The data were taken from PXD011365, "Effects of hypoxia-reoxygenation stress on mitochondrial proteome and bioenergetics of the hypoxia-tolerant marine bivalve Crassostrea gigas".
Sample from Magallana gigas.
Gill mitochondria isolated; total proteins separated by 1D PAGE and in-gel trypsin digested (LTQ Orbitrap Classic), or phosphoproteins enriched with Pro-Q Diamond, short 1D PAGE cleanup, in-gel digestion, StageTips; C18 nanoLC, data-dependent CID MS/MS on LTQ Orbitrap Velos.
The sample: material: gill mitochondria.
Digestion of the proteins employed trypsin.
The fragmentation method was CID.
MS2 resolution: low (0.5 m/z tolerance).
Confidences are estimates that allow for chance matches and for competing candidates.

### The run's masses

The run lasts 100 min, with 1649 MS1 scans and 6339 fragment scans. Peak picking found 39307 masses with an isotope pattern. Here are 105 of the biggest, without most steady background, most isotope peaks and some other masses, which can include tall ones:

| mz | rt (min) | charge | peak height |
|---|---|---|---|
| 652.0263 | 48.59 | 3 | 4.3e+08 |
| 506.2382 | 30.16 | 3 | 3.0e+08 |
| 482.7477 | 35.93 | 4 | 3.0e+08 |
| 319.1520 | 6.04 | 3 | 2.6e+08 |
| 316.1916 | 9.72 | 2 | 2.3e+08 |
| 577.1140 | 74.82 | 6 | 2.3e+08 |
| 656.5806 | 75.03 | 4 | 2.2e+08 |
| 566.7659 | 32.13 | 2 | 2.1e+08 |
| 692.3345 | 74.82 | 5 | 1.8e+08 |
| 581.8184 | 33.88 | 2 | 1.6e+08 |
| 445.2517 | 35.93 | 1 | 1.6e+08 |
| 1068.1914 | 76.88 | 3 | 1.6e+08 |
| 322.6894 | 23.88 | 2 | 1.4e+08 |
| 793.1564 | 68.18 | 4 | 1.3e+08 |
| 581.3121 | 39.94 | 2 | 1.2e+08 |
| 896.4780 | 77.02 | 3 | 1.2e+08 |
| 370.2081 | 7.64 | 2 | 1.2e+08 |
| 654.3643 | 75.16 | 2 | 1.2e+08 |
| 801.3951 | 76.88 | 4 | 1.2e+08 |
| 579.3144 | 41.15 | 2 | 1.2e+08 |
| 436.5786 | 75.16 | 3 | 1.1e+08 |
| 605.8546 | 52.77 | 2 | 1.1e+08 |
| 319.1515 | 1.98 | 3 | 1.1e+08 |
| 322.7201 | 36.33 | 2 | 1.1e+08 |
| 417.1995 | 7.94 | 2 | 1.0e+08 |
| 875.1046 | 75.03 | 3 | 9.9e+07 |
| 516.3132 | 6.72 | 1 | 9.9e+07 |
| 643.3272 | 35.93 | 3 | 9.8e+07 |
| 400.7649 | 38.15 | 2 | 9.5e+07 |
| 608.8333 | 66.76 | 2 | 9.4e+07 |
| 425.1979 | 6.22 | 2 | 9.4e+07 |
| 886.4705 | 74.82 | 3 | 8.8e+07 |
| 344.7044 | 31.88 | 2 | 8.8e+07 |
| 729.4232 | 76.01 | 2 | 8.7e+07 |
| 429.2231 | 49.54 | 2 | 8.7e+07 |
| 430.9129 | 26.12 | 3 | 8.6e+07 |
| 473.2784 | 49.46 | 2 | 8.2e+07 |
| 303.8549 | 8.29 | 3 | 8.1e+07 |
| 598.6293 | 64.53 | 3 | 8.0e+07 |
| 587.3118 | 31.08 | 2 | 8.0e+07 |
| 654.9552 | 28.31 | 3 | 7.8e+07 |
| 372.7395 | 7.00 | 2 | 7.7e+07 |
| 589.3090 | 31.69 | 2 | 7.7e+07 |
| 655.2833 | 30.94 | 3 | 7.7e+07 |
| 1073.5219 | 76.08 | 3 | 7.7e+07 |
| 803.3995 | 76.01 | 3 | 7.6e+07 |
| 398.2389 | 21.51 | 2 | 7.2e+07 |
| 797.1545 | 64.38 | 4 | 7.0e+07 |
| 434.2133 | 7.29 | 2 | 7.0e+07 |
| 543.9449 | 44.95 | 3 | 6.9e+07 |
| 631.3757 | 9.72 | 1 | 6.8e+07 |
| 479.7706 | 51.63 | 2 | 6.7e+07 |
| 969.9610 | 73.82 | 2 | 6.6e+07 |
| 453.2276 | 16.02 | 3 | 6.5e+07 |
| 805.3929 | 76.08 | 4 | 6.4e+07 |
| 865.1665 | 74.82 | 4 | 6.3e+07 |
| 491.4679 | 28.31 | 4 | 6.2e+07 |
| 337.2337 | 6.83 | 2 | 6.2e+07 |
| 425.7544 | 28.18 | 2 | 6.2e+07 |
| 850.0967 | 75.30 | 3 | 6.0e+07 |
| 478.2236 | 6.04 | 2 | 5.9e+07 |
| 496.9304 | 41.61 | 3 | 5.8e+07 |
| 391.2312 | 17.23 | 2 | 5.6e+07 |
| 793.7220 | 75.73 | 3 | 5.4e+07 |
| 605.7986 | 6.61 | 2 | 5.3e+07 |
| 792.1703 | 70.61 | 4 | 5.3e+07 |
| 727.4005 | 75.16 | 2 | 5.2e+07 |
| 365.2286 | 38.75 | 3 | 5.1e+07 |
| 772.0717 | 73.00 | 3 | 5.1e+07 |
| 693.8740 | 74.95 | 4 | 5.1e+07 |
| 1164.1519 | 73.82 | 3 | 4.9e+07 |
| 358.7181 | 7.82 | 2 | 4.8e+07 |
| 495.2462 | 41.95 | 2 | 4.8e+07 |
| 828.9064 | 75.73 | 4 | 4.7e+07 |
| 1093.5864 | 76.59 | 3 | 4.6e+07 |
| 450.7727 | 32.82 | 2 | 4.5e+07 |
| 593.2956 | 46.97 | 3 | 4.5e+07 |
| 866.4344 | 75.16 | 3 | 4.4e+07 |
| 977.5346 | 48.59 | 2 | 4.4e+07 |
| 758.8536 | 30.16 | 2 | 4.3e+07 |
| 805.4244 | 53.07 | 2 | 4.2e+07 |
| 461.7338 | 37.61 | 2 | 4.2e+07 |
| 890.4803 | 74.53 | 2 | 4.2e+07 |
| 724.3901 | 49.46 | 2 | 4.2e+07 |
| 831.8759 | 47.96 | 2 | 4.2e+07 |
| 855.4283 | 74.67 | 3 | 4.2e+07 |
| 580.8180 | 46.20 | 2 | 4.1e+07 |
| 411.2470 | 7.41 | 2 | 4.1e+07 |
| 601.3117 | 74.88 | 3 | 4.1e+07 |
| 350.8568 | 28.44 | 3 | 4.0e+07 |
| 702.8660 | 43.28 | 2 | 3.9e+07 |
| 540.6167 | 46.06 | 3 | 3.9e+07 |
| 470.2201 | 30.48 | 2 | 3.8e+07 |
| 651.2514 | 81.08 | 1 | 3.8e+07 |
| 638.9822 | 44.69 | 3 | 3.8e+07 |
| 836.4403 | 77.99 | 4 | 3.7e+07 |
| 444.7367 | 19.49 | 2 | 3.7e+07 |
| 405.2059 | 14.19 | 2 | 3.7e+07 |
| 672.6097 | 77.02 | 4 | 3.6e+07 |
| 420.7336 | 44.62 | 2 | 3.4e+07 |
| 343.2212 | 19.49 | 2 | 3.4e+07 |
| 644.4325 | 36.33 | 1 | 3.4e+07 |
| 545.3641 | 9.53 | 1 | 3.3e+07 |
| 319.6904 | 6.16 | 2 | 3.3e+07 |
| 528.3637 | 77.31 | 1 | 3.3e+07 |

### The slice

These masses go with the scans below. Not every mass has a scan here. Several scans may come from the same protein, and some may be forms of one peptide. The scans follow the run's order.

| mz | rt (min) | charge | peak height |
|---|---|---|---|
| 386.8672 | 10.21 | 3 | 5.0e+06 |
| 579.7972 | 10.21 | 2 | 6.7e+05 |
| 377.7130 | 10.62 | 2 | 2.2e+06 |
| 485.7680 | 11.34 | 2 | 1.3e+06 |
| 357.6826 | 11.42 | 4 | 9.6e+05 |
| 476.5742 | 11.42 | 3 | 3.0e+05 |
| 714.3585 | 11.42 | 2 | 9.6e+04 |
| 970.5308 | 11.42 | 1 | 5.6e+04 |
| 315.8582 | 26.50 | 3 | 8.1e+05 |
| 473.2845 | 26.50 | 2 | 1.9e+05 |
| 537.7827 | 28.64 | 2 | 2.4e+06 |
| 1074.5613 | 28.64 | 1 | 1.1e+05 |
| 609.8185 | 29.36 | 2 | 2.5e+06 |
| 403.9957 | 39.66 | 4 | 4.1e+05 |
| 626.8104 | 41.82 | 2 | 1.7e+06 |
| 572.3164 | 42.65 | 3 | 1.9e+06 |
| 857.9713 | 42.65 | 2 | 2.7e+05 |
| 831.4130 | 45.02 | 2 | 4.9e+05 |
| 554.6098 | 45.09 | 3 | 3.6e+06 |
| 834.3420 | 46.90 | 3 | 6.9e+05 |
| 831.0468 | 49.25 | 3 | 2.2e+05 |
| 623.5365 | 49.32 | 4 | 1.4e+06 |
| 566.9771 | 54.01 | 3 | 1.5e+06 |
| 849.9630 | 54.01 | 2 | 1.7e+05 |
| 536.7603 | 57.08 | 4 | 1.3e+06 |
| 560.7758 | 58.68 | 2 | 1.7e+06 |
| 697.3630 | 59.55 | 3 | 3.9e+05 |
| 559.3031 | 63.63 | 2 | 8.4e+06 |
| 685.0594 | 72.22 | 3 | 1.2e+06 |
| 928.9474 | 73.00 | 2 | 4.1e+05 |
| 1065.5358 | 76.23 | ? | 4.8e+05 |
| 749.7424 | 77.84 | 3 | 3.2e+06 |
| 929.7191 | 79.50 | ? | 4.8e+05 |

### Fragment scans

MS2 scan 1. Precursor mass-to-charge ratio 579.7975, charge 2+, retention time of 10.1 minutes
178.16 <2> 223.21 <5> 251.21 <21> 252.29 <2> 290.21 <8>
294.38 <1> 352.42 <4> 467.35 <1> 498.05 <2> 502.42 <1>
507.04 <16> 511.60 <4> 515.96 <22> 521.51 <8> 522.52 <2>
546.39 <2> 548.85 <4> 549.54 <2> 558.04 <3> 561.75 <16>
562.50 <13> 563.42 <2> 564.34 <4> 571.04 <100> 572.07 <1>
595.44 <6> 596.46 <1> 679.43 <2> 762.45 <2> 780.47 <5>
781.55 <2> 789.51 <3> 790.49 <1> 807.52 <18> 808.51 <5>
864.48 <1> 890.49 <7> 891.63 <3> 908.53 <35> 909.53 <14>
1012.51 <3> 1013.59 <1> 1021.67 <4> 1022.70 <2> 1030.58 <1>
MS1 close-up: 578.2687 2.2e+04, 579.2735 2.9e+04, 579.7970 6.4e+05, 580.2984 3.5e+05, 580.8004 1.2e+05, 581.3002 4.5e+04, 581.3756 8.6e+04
Suggested sequence: HLTPDRYEK
Match confidence: 99%
Interpreted peaks:
223.21,a2
251.21,b2
352.42,b3
507.04,b8(2+)
511.60,y8(2+)
546.39,b5-H2O
564.34,b5
571.04,precursor-H2O(2+)
595.44,y4
596.46,y4 M+1
789.51,y6-H2O
807.52,y6
808.51,y6 M+1
890.49,y7-H2O
891.63,y7-H2O M+1
908.53,y7
909.53,y7 M+1
1012.51,b8
1013.59,b8 M+1
1021.67,y8
1022.70,y8 M+1

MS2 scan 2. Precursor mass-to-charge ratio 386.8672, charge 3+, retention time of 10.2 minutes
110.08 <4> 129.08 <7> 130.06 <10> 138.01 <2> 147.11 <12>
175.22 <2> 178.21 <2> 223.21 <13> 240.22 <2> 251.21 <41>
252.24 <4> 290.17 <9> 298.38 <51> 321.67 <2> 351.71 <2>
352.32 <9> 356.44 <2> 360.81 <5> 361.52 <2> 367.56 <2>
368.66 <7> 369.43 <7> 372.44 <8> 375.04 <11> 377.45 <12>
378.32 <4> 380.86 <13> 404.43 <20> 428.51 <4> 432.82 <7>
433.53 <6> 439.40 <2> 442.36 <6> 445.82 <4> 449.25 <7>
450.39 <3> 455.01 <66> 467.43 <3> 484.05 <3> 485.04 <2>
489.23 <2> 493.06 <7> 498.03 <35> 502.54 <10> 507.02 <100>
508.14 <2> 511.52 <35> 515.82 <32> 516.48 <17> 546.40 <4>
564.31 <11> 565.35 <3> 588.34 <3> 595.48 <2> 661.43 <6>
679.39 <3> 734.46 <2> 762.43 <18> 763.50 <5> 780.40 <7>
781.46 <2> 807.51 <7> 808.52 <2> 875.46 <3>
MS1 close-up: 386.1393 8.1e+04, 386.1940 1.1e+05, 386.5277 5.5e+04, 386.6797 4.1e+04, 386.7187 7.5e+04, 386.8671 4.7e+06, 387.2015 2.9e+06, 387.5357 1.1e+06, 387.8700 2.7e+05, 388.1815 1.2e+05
Same neutral mass as scan 1, in a different charge state and at about the same time. Shared peaks include that scan's b2, b3, b5, b8(2+), y4, y6 and y8(2+).
Suggested sequence: HLTPDRYEK
Match confidence: 99%
Interpreted peaks:
130.06,y1-NH3
147.11,y1
223.21,a2
251.21,b2
298.38,y4(2+)
352.32,b3
360.81,b6(2+)
380.86,precursor-H2O(3+)
404.43,y6(2+)
439.40,y3
442.36,b7(2+)
449.25,b4
450.39,b4 M+1
455.01,y7(2+)
498.03,b8-H2O(2+)
502.54,y8-H2O(2+)
507.02,b8(2+)
511.52,y8(2+)
564.31,b5
565.35,b5 M+1
595.48,y4
807.51,y6
808.52,y6 M+1

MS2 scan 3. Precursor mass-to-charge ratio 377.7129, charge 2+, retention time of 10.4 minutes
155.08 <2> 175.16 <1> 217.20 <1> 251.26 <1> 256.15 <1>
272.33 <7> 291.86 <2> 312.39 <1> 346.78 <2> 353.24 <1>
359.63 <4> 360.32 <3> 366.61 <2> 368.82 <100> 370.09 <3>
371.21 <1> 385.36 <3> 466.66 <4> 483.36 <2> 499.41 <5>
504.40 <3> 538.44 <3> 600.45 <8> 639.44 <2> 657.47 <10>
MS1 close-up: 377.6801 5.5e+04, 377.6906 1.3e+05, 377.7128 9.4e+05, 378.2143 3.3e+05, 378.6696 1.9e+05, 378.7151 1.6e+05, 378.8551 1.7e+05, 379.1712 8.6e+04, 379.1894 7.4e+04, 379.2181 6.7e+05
Suggested sequence: PGTNLPR
Match confidence: 99%
Interpreted peaks:
155.08,b2
272.33,y2
291.86,y5-H2O(2+)
368.82,precursor-H2O(2+)
385.36,y3
483.36,b5
499.41,y4
600.45,y5
657.47,y6

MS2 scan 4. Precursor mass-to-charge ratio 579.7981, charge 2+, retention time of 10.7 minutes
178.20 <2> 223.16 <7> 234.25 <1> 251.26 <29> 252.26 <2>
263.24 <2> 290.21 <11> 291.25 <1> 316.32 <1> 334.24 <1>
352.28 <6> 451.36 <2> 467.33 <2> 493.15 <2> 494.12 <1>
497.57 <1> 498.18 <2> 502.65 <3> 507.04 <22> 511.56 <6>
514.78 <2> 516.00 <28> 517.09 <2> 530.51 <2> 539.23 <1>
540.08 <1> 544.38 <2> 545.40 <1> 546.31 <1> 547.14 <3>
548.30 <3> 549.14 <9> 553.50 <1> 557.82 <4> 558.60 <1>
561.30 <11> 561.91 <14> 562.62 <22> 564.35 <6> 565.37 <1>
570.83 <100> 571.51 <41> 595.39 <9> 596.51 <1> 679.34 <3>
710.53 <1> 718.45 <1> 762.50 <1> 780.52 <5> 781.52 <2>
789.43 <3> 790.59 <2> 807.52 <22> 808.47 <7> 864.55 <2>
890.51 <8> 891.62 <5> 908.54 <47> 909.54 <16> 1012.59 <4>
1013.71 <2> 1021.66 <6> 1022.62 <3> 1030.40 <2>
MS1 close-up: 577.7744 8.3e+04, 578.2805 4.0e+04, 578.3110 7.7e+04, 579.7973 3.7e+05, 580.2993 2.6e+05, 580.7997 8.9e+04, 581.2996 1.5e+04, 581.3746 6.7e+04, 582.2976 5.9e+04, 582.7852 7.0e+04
The same precursor as scan 1. Recurring here: scan 1's b5, b8, b8(2+), y4, y6, y7, y8 and y8(2+).
Suggested sequence: HLTPDRYEK
Match confidence: 99%
Interpreted peaks:
223.16,a2
251.26,b2
352.28,b3
507.04,b8(2+)
511.56,y8(2+)
564.35,b5
565.37,b5 M+1
570.83,precursor-H2O(2+)
595.39,y4
596.51,y4 M+1
789.43,y6-H2O
790.59,y6-H2O M+1
807.52,y6
808.47,y6 M+1
890.51,y7-H2O
891.62,y7-H2O M+1
908.54,y7
909.54,y7 M+1
1012.59,b8
1013.71,b8 M+1
1021.66,y8
1022.62,y8 M+1

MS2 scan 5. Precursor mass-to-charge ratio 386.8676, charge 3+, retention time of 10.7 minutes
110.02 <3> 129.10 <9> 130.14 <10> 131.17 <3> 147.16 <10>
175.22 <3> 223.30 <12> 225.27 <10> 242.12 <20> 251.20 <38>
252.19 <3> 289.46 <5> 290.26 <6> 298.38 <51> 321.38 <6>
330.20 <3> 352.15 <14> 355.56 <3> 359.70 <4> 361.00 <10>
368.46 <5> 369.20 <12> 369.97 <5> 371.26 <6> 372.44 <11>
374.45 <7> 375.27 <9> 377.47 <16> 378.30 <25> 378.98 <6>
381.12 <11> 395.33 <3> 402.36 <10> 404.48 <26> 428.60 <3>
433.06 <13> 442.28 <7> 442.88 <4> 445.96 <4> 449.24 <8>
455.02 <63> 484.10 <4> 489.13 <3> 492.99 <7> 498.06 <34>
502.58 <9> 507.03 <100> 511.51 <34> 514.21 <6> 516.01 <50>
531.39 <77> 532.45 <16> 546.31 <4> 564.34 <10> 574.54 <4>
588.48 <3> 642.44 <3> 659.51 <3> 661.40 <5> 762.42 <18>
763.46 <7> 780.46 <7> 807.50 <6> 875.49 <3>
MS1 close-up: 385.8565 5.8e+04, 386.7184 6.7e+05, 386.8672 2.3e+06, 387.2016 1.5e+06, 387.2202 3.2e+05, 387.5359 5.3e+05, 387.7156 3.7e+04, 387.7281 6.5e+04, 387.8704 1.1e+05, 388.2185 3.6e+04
The same neutral mass as scan 1, in a different charge state. Recurring here: that scan's b2, b3, b5, b8(2+), y6 and y8(2+).
Suggested sequence: HLTPDRYEK
Match confidence: 99%
Interpreted peaks:
129.10,y1-H2O
130.14,y1-NH3
147.16,y1
223.30,a2
225.27,b4(2+)
251.20,b2
298.38,y4(2+)
352.15,b3
361.00,b6(2+)
381.12,precursor-H2O(3+)
404.48,y6(2+)
442.28,b7(2+)
449.24,b4
455.02,y7(2+)
498.06,b8-H2O(2+)
507.03,b8(2+)
511.51,y8(2+)
546.31,b5-H2O
564.34,b5
807.50,y6

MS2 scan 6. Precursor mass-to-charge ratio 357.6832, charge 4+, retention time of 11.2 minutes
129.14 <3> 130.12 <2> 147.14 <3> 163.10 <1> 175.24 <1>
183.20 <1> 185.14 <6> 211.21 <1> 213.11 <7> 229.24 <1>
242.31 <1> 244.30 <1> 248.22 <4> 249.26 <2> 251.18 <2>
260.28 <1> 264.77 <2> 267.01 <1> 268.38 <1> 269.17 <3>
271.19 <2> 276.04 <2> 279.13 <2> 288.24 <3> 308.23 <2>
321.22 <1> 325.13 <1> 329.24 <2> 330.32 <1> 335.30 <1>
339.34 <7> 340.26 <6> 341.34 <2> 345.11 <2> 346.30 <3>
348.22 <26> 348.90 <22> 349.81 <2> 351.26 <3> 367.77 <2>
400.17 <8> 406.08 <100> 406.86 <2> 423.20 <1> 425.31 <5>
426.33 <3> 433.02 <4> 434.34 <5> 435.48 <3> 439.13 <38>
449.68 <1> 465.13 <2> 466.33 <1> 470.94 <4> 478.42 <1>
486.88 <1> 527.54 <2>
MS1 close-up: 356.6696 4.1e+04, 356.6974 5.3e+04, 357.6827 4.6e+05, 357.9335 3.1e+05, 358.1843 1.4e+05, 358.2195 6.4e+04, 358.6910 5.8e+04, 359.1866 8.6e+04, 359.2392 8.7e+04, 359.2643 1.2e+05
Suggested sequence: LVDKEEVSHDTR
Match confidence: 95%
Interpreted peaks:
185.14,a2
213.11,b2
348.90,b6-H2O(2+) or y6-H2O(2+)
406.08,y10(3+)
439.13,y11(3+)

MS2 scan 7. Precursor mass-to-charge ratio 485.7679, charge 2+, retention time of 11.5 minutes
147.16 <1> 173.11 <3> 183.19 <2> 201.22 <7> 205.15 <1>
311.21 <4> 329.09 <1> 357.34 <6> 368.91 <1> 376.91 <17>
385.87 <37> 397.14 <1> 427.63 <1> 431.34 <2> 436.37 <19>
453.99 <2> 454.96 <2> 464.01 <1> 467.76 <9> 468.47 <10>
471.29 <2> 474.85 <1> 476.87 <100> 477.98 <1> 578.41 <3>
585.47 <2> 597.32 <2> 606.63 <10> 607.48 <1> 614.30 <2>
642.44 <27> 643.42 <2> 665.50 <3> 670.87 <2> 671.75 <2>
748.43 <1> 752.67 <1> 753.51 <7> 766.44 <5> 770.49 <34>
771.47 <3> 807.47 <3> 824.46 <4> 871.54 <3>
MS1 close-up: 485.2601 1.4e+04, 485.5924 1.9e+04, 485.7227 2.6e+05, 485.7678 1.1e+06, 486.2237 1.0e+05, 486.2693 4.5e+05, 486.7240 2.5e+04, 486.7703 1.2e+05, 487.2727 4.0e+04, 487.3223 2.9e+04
Suggested sequence: VTQGNNPLK
Match confidence: 99%
Interpreted peaks:
147.16,y1
173.11,a2
201.22,b2
311.21,b3-H2O
357.34,y3
385.87,y7(2+)
436.37,y8(2+)
471.29,y4
476.87,precursor-H2O(2+)
597.32,b6-NH3
614.30,b6
642.44,y6
643.42,y6 M+1
753.51,y7-NH3
770.49,y7
771.47,y7 M+1
807.47,b8-NH3
824.46,b8
871.54,y8

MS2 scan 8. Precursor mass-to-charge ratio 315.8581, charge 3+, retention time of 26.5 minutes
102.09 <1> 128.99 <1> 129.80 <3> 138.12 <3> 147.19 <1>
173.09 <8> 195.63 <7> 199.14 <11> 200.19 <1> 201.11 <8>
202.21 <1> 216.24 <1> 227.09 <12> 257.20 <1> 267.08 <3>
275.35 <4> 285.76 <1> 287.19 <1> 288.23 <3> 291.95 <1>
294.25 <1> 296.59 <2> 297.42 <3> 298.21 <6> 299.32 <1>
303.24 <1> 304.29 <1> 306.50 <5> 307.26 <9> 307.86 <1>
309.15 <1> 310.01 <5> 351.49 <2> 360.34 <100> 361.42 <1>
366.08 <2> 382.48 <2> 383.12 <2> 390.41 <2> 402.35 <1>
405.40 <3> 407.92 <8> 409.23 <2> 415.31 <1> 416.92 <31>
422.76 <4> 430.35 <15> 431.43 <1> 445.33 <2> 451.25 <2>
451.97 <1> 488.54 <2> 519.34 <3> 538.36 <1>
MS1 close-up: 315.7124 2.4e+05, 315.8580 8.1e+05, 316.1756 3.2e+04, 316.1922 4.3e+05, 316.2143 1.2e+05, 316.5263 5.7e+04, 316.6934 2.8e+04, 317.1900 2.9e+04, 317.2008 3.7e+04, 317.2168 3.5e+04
Suggested sequence: LLSLEDKK
Match confidence: 99%
Interpreted peaks:
199.14,a2
227.09,b2
275.35,y2
360.34,y6(2+)
390.41,y3
416.92,y7(2+)
519.34,y4

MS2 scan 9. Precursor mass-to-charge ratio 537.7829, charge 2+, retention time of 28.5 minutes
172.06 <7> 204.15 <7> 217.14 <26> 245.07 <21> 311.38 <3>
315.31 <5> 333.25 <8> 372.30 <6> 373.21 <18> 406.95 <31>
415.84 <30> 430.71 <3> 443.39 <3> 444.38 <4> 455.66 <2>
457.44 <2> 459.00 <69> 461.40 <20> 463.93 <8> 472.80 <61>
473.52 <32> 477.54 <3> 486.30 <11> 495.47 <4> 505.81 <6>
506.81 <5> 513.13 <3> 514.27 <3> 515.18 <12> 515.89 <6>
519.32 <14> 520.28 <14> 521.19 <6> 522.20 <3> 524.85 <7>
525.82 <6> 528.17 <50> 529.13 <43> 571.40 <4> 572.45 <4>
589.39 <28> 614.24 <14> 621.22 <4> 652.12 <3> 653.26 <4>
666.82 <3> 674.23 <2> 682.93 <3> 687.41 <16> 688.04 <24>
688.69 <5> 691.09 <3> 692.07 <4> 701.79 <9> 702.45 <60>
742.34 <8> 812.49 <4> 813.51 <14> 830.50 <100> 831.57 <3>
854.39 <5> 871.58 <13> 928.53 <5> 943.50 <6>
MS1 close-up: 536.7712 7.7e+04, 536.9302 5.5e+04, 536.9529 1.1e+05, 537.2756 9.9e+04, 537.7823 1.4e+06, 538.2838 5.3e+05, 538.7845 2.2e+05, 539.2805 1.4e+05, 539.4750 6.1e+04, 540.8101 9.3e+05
Suggested sequence: MIQLQQEGK
Match confidence: 99%
Interpreted peaks:
204.15,y2
217.14,a2
245.07,b2
315.31,y3-H2O
333.25,y3
373.21,b3
406.95,y7-H2O(2+)
415.84,y7(2+)
461.40,y4
486.30,b4
571.40,y5-H2O
589.39,y5
702.45,y6
812.49,y7-H2O
813.51,y7-NH3
830.50,y7
831.57,y7 M+1
854.39,b7-NH3
871.58,b7
928.53,b8
943.50,y8

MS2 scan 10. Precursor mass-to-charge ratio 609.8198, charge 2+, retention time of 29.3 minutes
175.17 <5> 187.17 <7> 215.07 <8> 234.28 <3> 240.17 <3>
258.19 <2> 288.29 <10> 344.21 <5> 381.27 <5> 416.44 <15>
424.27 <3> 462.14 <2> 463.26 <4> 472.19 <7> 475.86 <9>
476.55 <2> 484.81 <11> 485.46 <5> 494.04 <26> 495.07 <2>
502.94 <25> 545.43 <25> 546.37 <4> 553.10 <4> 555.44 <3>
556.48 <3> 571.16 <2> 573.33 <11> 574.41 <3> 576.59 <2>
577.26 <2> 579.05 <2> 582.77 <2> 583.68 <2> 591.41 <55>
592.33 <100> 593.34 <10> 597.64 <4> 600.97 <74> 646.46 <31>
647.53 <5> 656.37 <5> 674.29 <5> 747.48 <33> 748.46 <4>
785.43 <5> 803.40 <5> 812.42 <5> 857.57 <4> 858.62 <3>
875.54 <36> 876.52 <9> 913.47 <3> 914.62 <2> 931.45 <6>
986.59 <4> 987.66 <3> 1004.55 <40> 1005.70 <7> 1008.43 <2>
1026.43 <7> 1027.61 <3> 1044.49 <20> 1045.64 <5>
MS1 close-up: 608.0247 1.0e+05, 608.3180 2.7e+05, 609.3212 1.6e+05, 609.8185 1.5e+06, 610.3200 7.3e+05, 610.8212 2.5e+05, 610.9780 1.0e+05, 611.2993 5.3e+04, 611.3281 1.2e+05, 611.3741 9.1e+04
Suggested sequence: TLEQTTEQIR
Match confidence: 99%
Interpreted peaks:
175.17,y1
187.17,a2
215.07,b2
288.29,y2
344.21,b3
416.44,y3
472.19,b4
494.04,y8-H2O(2+)
502.94,y8(2+)
545.43,y4
546.37,y4 M+1
573.33,b5
574.41,b5 M+1
600.97,precursor-H2O(2+)
646.46,y5
647.53,y5 M+1
656.37,b6-H2O
674.29,b6
747.48,y6
748.46,y6 M+1
785.43,b7-H2O
803.40,b7
857.57,y7-H2O
858.62,y7-H2O M+1
875.54,y7
876.52,y7 M+1
913.47,b8-H2O
914.62,b8-H2O M+1
931.45,b8
986.59,y8-H2O
987.66,y8-H2O M+1
1004.55,y8
1005.70,y8 M+1
1044.49,b9
1045.64,b9 M+1

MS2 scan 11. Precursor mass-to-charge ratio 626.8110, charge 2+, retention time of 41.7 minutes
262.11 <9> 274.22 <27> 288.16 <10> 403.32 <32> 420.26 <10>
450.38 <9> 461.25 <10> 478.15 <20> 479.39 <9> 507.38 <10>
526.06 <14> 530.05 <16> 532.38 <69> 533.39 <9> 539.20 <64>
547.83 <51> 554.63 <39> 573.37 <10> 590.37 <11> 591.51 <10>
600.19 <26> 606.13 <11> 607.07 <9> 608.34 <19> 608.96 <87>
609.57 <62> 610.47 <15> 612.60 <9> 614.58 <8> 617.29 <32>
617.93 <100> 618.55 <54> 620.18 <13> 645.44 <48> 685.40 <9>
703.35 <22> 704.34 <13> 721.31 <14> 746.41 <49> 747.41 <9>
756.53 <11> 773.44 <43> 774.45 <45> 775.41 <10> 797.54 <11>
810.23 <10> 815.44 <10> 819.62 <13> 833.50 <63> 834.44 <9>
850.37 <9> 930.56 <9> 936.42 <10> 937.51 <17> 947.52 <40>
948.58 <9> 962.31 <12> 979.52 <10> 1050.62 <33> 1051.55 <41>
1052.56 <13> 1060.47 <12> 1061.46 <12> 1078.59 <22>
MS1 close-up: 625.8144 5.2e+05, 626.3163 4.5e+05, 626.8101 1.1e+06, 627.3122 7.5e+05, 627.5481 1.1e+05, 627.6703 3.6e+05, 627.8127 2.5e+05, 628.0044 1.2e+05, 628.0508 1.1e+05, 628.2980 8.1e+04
Suggested sequence: ASFNSTLEEVR
Match confidence: 99%
Interpreted peaks:
274.22,y2
288.16,b3-H2O
403.32,y3
420.26,b4
507.38,b5
532.38,y4
533.39,y4 M+1
547.83,y9(2+)
590.37,b6-H2O
608.34,b6
617.93,precursor-H2O(2+)
645.44,y5
703.35,b7-H2O
721.31,b7
746.41,y6
747.41,y6 M+1
815.44,y7-H2O
833.50,y7
834.44,y7 M+1
850.37,b8
930.56,y8-NH3
947.52,y8
948.58,y8 M+1
979.52,b9
1060.47,b10-H2O
1078.59,b10

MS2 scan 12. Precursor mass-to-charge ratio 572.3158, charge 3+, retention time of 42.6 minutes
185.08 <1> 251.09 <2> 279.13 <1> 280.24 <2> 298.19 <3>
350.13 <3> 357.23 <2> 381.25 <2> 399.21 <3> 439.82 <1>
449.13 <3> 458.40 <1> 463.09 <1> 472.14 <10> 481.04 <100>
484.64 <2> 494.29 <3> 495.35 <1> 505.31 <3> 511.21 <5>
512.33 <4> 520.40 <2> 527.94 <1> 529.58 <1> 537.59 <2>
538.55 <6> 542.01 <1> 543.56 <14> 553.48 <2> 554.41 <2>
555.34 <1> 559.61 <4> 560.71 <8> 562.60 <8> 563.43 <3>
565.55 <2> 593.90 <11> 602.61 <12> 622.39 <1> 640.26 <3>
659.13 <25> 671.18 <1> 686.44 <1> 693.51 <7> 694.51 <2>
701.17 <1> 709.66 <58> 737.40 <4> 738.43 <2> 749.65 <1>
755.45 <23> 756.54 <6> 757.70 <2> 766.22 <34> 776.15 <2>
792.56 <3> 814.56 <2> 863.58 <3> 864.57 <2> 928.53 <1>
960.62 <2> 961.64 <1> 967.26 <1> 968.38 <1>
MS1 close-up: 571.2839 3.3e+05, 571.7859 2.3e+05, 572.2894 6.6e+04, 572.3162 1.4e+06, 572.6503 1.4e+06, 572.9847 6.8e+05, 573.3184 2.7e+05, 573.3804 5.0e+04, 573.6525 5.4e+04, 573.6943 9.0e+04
Suggested sequence: SPITLQDPNTKYPLK
Match confidence: 99%
Interpreted peaks:
298.19,b3
357.23,y3
399.21,b4
472.14,y8-H2O(2+) or y8-NH3(2+)
481.04,y8(2+)
494.29,b5-H2O
495.35,b5-H2O M+1
511.21,y13(3+)
538.55,y9(2+)
543.56,y14(3+)
602.61,y10(2+)
640.26,b6
659.13,y11(2+)
709.66,y12(2+)
737.40,b7-H2O
738.43,b7-H2O M+1
755.45,b7
756.54,b7 M+1
766.22,y13(2+)
863.58,y7
864.57,y7 M+1
960.62,y8
961.64,y8 M+1

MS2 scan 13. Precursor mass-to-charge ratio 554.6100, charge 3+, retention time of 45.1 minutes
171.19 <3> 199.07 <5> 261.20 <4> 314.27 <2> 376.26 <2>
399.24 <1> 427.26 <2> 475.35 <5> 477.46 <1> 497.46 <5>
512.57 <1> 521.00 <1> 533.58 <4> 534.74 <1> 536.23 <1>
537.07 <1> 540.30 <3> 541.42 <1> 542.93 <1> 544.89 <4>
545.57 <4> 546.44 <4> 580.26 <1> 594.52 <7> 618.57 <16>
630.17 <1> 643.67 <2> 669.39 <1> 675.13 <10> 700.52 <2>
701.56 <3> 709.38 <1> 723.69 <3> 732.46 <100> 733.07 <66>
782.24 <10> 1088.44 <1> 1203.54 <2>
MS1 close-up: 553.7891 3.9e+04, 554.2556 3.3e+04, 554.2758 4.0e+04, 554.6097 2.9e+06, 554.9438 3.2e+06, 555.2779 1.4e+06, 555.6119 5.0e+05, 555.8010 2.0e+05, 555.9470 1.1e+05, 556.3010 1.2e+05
Suggested sequence: VVDLIEHM(ox)YAVDNK
Match confidence: 99%
Interpreted peaks:
171.19,a2
199.07,b2
261.20,y2
314.27,b3
376.26,y3
427.26,b4
475.35,y4
497.46,y8(2+)
540.30,b5
541.42,b5 M+1
594.52,b10(2+)
618.57,y10(2+)
669.39,b6
675.13,y11(2+)
701.56,b12(2+)
709.38,y6
732.46,y12(2+)
782.24,y13(2+)

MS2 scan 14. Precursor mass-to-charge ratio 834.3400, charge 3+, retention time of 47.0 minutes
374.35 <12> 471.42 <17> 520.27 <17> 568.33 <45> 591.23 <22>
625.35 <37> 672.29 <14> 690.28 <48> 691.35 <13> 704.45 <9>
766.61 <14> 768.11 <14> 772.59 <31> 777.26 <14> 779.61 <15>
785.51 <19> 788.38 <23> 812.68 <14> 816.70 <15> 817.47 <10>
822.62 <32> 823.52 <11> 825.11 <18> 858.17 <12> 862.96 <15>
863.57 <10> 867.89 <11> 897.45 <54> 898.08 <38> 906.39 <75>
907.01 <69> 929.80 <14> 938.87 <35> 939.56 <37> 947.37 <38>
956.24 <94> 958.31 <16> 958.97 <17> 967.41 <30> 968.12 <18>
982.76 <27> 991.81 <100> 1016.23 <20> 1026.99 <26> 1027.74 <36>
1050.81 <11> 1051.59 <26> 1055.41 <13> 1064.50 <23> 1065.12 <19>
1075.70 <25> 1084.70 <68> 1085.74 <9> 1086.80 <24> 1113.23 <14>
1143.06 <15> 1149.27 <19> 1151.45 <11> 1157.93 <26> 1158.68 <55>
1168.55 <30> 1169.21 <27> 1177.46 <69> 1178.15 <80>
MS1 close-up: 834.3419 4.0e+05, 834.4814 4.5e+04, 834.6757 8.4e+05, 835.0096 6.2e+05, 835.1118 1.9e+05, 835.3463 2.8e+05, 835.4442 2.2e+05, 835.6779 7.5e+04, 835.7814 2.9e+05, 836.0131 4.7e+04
Suggested sequence: none found

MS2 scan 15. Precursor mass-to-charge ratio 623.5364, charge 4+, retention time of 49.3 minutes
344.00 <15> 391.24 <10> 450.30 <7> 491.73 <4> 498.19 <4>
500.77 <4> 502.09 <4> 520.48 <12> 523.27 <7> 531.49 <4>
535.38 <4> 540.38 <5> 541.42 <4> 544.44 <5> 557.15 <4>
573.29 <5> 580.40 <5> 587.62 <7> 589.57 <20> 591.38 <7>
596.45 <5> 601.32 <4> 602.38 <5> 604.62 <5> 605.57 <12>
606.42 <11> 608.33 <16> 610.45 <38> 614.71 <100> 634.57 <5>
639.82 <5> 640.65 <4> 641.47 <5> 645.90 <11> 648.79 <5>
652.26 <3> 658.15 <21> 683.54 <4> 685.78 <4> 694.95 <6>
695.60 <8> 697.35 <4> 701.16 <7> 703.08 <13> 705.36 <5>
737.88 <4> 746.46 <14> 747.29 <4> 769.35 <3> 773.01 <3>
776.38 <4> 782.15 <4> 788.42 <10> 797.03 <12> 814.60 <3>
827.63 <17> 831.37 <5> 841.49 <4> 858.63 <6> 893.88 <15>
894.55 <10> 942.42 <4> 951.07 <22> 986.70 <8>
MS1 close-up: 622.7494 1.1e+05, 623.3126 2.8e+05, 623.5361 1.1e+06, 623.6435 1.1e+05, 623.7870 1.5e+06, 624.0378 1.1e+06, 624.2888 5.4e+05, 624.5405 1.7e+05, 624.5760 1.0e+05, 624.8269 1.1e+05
Suggested sequence: FTHPEWTTSNLTHYANAESER
Match confidence: 99%
Interpreted peaks:
391.24,y3
520.48,y4
589.57,y10(2+)
591.38,y5
645.90,y11(2+)
658.15,b11(2+) or b17(3+)
703.08,y12(2+)
705.36,y6
746.46,y13(2+)
776.38,y7
797.03,y14(2+)
893.88,b15(2+)
951.07,b16(2+)
986.70,b17(2+)

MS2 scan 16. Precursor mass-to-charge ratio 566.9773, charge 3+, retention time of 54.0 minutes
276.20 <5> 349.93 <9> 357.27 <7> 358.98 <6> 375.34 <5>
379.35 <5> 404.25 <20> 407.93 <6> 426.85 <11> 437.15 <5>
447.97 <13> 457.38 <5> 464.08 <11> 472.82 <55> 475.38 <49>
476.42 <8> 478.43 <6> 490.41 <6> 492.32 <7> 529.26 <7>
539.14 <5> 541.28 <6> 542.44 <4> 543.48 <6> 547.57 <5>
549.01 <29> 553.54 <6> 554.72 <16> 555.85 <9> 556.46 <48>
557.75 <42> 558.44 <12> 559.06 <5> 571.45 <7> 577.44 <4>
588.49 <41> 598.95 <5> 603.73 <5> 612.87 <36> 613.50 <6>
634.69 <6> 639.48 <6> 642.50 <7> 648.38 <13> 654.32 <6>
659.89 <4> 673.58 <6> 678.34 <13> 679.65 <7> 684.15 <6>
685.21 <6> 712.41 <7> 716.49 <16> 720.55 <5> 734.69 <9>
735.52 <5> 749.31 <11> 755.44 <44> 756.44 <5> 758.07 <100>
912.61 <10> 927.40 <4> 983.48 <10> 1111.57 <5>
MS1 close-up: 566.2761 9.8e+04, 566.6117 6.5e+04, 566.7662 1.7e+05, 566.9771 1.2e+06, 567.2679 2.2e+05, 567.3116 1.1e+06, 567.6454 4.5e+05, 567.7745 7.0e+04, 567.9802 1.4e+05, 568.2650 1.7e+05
Suggested sequence: AIDDKVLPMQLAQTR
Match confidence: 99%
Interpreted peaks:
276.20,y2
404.25,y3
426.85,b8(2+)
457.38,y4-H2O
464.08,y8-H2O(2+)
472.82,y8(2+)
475.38,y4
476.42,y4 M+1
492.32,b9(2+)
529.26,y9(2+)
556.46,b10(2+)
588.49,y5
612.87,b11(2+)
642.50,b6
648.38,b12(2+)
712.41,b13(2+)
716.49,y6
755.44,b7
756.44,b7 M+1
758.07,y13(2+)
983.48,b9
1111.57,b10

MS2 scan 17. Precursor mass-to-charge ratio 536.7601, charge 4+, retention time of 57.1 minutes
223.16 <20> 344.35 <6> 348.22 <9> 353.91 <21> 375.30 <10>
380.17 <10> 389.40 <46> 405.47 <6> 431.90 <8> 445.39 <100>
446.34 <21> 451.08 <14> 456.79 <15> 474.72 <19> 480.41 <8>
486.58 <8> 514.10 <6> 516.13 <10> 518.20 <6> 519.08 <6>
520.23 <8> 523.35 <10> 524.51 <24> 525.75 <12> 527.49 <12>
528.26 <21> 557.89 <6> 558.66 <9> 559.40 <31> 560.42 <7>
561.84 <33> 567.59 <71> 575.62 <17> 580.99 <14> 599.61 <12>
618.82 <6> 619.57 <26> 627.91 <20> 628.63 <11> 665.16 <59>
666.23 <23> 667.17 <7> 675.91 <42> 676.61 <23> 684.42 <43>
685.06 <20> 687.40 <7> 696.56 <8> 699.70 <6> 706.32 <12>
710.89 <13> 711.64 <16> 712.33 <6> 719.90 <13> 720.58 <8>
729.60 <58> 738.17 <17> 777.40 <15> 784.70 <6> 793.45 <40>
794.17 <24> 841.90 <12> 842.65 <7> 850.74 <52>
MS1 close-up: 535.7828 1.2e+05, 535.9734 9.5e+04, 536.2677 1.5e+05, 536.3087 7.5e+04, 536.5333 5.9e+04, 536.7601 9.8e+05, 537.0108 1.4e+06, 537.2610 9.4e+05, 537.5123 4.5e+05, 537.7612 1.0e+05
Suggested sequence: FKEDWAIGHLMEQNPGGSK
Match confidence: 99%
Interpreted peaks:
223.16,y5(2+)
344.35,y7(2+)
348.22,y4
353.91,b5(2+)
389.40,b6(2+)
445.39,y5
446.34,y5 M+1
456.79,y13(3+)
480.41,y14(3+)
520.23,b4
559.40,y6
560.42,y6 M+1
567.59,b14(3+)
599.61,y11(2+) or b10(2+)
627.91,y12(2+)
665.16,b11(2+)
684.42,y13(2+)
687.40,y7
706.32,b5
719.90,y14(2+)
729.60,b12(2+)
777.40,b6
793.45,b13(2+)
850.74,b14(2+)

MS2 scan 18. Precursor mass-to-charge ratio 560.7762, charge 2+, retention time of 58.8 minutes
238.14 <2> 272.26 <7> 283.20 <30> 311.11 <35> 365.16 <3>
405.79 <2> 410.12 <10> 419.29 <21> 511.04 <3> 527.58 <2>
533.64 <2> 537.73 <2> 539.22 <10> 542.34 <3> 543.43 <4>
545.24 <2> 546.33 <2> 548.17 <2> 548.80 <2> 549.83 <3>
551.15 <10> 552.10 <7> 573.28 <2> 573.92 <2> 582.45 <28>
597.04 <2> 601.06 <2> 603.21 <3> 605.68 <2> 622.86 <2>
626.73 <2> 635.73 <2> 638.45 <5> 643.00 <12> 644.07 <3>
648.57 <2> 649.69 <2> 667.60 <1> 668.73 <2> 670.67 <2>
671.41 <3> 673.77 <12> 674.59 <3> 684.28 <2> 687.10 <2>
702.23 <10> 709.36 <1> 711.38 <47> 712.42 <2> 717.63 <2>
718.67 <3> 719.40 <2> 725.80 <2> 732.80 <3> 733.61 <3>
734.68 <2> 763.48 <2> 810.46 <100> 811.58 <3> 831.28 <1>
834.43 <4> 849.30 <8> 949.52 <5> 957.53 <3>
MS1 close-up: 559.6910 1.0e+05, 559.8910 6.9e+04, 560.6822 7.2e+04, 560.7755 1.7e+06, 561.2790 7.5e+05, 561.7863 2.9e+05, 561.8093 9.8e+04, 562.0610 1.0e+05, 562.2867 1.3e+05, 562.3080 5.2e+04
Suggested sequence: YFVEYFPR
Match confidence: 99%
Interpreted peaks:
272.26,y2
283.20,a2
311.11,b2
410.12,b3
419.29,y3
539.22,b4
582.45,y4
702.23,b5
711.38,y5
712.42,y5 M+1
810.46,y6
811.58,y6 M+1
849.30,b6
957.53,y7

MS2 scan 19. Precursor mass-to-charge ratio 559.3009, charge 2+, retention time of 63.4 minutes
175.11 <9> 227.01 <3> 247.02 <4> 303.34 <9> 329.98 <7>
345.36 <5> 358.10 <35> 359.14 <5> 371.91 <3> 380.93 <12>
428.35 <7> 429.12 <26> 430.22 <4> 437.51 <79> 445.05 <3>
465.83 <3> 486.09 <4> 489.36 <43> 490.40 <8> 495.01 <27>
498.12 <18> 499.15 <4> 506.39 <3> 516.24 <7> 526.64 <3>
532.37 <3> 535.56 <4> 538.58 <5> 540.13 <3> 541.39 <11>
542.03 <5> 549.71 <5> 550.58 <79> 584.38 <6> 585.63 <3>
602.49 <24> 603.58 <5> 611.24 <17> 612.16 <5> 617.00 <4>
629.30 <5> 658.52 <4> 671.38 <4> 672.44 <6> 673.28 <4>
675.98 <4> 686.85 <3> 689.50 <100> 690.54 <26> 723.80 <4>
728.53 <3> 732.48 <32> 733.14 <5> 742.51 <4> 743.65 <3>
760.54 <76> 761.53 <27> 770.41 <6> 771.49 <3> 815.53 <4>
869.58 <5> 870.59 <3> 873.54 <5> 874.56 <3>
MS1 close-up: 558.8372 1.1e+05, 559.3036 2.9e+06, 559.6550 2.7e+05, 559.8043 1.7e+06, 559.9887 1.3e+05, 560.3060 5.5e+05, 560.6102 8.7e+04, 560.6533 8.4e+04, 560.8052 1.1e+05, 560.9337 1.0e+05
Suggested sequence: (ac)-SDLASLWKR
Match confidence: 99%
Interpreted peaks:
175.11,y1
303.34,y2
358.10,b3
359.14,b3 M+1
380.93,y6(2+)
429.12,b4
430.22,b4 M+1
437.51,y7(2+)
489.36,y3
490.40,y3 M+1
495.01,y8(2+)
498.12,b5-H2O
499.15,b5-H2O M+1
516.24,b5
550.58,precursor-H2O(2+)
602.49,y4
603.58,y4 M+1
611.24,b6-H2O
612.16,b6-H2O M+1
629.30,b6
671.38,y5-H2O
672.44,y5-NH3
689.50,y5
690.54,y5 M+1
742.51,y6-H2O
760.54,y6
761.53,y6 M+1
815.53,b7
873.54,y7
874.56,y7 M+1

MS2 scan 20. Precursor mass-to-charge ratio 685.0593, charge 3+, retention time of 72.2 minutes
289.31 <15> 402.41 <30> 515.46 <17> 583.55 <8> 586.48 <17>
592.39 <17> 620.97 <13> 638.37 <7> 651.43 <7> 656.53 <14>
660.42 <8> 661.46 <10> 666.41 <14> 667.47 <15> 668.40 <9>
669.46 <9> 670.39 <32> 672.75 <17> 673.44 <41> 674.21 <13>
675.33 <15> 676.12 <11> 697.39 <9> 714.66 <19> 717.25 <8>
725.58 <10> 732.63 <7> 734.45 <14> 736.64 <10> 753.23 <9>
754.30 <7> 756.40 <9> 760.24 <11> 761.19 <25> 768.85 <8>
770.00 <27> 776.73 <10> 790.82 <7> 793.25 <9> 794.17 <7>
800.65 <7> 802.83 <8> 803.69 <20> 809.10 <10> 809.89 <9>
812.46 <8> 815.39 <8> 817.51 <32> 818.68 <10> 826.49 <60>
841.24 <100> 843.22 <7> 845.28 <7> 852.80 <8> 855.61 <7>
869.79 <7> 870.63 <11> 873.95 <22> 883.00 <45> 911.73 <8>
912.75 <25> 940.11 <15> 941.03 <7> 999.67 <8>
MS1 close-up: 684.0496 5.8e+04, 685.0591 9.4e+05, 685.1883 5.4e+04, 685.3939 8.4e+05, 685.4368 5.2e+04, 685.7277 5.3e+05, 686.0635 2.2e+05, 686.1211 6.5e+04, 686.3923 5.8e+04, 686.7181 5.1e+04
Suggested sequence: QLIKEVETIEGVQALLNR
Match confidence: 99%
Interpreted peaks:
289.31,y2
402.41,y3
515.46,y4
583.55,b10-H2O(2+)
586.48,y5
592.39,b10(2+)
620.97,b11(2+)
661.46,b12-H2O(2+)
670.39,b12(2+)
714.66,y6
725.58,b13-H2O(2+)
734.45,b13(2+)
761.19,b14-H2O(2+)
770.00,b14(2+)
817.51,b15-H2O(2+)
826.49,b15(2+)
841.24,y15-H2O(2+)
870.63,y8
883.00,b16(2+)
940.11,b17(2+)
999.67,y9

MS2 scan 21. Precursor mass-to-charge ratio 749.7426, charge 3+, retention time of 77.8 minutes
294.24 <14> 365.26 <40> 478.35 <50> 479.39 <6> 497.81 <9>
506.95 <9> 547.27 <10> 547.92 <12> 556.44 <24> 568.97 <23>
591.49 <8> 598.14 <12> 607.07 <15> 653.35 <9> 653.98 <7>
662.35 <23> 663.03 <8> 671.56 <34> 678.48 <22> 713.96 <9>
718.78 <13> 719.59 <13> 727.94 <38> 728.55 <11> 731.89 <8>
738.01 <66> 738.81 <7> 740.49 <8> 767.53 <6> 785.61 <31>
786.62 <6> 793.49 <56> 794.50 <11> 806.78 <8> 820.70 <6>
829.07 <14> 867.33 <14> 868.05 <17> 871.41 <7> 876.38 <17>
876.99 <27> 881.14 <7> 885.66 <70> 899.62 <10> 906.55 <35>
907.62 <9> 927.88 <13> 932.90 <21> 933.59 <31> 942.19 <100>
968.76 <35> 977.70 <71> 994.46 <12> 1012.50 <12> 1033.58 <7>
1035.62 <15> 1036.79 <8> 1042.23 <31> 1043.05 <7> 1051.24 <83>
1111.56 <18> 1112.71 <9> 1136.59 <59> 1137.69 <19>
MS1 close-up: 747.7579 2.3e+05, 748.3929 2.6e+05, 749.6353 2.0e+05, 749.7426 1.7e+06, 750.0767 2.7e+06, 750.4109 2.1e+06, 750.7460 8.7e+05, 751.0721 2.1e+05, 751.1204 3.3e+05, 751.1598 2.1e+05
Suggested sequence: ELDDKLANLVTEIDSLIAFK
Match confidence: 99%
Interpreted peaks:
294.24,y2
365.26,y3
478.35,y4
479.39,y4 M+1
506.95,b9(2+)
556.44,b10(2+)
568.97,y10(2+)
591.49,y5
607.07,b11(2+)
662.35,b12-H2O(2+)
671.56,b12(2+)
678.48,y6
727.94,b13(2+)
731.89,y13(2+)
785.61,b14(2+)
793.49,y7
794.50,y7 M+1
829.07,b15(2+)
871.41,a8
885.66,b16(2+)
899.62,b8
906.55,y8
907.62,y8 M+1
942.19,b17(2+)
968.76,b18-H2O(2+)
977.70,b18(2+)
1012.50,b9
1035.62,y9
1036.79,y9 M+1
1042.23,b19-H2O(2+)
1051.24,b19(2+)
1111.56,b10
1112.71,b10 M+1
1136.59,y10
1137.69,y10 M+1

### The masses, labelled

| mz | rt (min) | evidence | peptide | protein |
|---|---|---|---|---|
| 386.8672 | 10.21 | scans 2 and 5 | HLTPDRYEK | Phosphagen kinase N-terminal domain-containing protein (A0A8W8JKH7) |
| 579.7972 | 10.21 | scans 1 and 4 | HLTPDRYEK | Phosphagen kinase N-terminal domain-containing protein (A0A8W8JKH7) |
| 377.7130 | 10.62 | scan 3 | PGTNLPR | 15-oxoprostaglandin 13-reductase (A0A8W8NEH6) |
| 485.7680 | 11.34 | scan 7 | VTQGNNPLK | Metaxin-1 (K1PP76) |
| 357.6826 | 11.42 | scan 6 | LVDKEEVSHDTR | NADH-cytochrome b5 reductase (A0A8W8MU76) |
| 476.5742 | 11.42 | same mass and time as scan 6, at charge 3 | LVDKEEVSHDTR | NADH-cytochrome b5 reductase (A0A8W8MU76) |
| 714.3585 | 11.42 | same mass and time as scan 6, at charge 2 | LVDKEEVSHDTR | NADH-cytochrome b5 reductase (A0A8W8MU76) |
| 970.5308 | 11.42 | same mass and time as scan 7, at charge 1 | VTQGNNPLK | Metaxin-1 (K1PP76) |
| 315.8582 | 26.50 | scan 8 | LLSLEDKK | Cytochrome c oxidase subunit 4 (A0A8W8JWL7) |
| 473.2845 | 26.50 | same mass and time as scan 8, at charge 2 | LLSLEDKK | Cytochrome c oxidase subunit 4 (A0A8W8JWL7) |
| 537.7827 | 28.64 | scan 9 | MIQLQQEGK | 15-oxoprostaglandin 13-reductase (A0A8W8NEH6) |
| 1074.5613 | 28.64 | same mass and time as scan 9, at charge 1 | MIQLQQEGK | 15-oxoprostaglandin 13-reductase (A0A8W8NEH6) |
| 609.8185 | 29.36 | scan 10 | TLEQTTEQIR | Bifunctional peptidase and (3S)-lysyl hydroxylase JMJD7 (A0A8W8JSZ7) |
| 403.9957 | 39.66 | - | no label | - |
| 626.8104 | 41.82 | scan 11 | ASFNSTLEEVR | Cytochrome c oxidase subunit 4 (A0A8W8JWL7) |
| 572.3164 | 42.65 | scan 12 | SPITLQDPNTKYPLK | NADH-cytochrome b5 reductase (A0A8W8MU76) |
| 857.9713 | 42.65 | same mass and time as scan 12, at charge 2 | SPITLQDPNTKYPLK | NADH-cytochrome b5 reductase (A0A8W8MU76) |
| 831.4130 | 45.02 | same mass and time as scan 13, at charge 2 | VVDLIEHM(ox)YAVDNK | Glyceraldehyde-3-phosphate dehydrogenase (K1Q350) |
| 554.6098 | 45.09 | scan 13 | VVDLIEHM(ox)YAVDNK | Glyceraldehyde-3-phosphate dehydrogenase (K1Q350) |
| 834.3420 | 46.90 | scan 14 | no label | - |
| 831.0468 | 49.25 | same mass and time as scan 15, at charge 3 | FTHPEWTTSNLTHYANAESER | Bifunctional peptidase and (3S)-lysyl hydroxylase JMJD7 (A0A8W8JSZ7) |
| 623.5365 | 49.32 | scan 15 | FTHPEWTTSNLTHYANAESER | Bifunctional peptidase and (3S)-lysyl hydroxylase JMJD7 (A0A8W8JSZ7) |
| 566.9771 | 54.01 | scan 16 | AIDDKVLPMQLAQTR | Bifunctional peptidase and (3S)-lysyl hydroxylase JMJD7 (A0A8W8JSZ7) |
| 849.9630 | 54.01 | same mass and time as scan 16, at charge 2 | AIDDKVLPMQLAQTR | Bifunctional peptidase and (3S)-lysyl hydroxylase JMJD7 (A0A8W8JSZ7) |
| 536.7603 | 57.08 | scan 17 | FKEDWAIGHLMEQNPGGSK | Methyltransferase FkbM domain-containing protein (A0A8W8KZ75) |
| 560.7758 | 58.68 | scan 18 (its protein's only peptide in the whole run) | YFVEYFPR | Coiled-coil domain-containing protein 90B, mitochondrial (K1Q319) (rests on one peptide) |
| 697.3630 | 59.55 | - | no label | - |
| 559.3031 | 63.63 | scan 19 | (ac)-SDLASLWKR | Phosphagen kinase N-terminal domain-containing protein (A0A8W8JKH7) |
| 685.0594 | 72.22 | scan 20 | QLIKEVETIEGVQALLNR | Bifunctional peptidase and (3S)-lysyl hydroxylase JMJD7 (A0A8W8JSZ7) |
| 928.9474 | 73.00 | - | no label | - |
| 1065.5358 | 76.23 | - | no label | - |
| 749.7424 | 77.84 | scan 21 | ELDDKLANLVTEIDSLIAFK | Bifunctional peptidase and (3S)-lysyl hydroxylase JMJD7 (A0A8W8JSZ7) |
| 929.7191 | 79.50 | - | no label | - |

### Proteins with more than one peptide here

- Scans 1, 2, 4, 5 and 19: 2 peptides of Phosphagen kinase N-terminal domain-containing protein (A0A8W8JKH7, Magallana gigas). These scans cover residues 2-10 and 23-31 of its 93 residues.
- Scans 3 and 9: 2 peptides of 15-oxoprostaglandin 13-reductase (A0A8W8NEH6, Magallana gigas). These scans cover residues 2-8 and 296-304 of its 354 residues.
- Scans 6 and 12: 2 peptides of NADH-cytochrome b5 reductase (A0A8W8MU76, Magallana gigas). These scans cover residues 38-64 of its 307 residues.
- Scans 8 and 11: 2 peptides of Cytochrome c oxidase subunit 4 (A0A8W8JWL7, Magallana gigas). These scans cover residues 109-116 and 121-131 of its 227 residues.
- Scans 10, 15, 16, 20 and 21: 5 peptides of Bifunctional peptidase and (3S)-lysyl hydroxylase JMJD7 (A0A8W8JSZ7, Magallana gigas). These scans cover residues 347-367, 412-431, 471-498 and 638-652 of its 738 residues.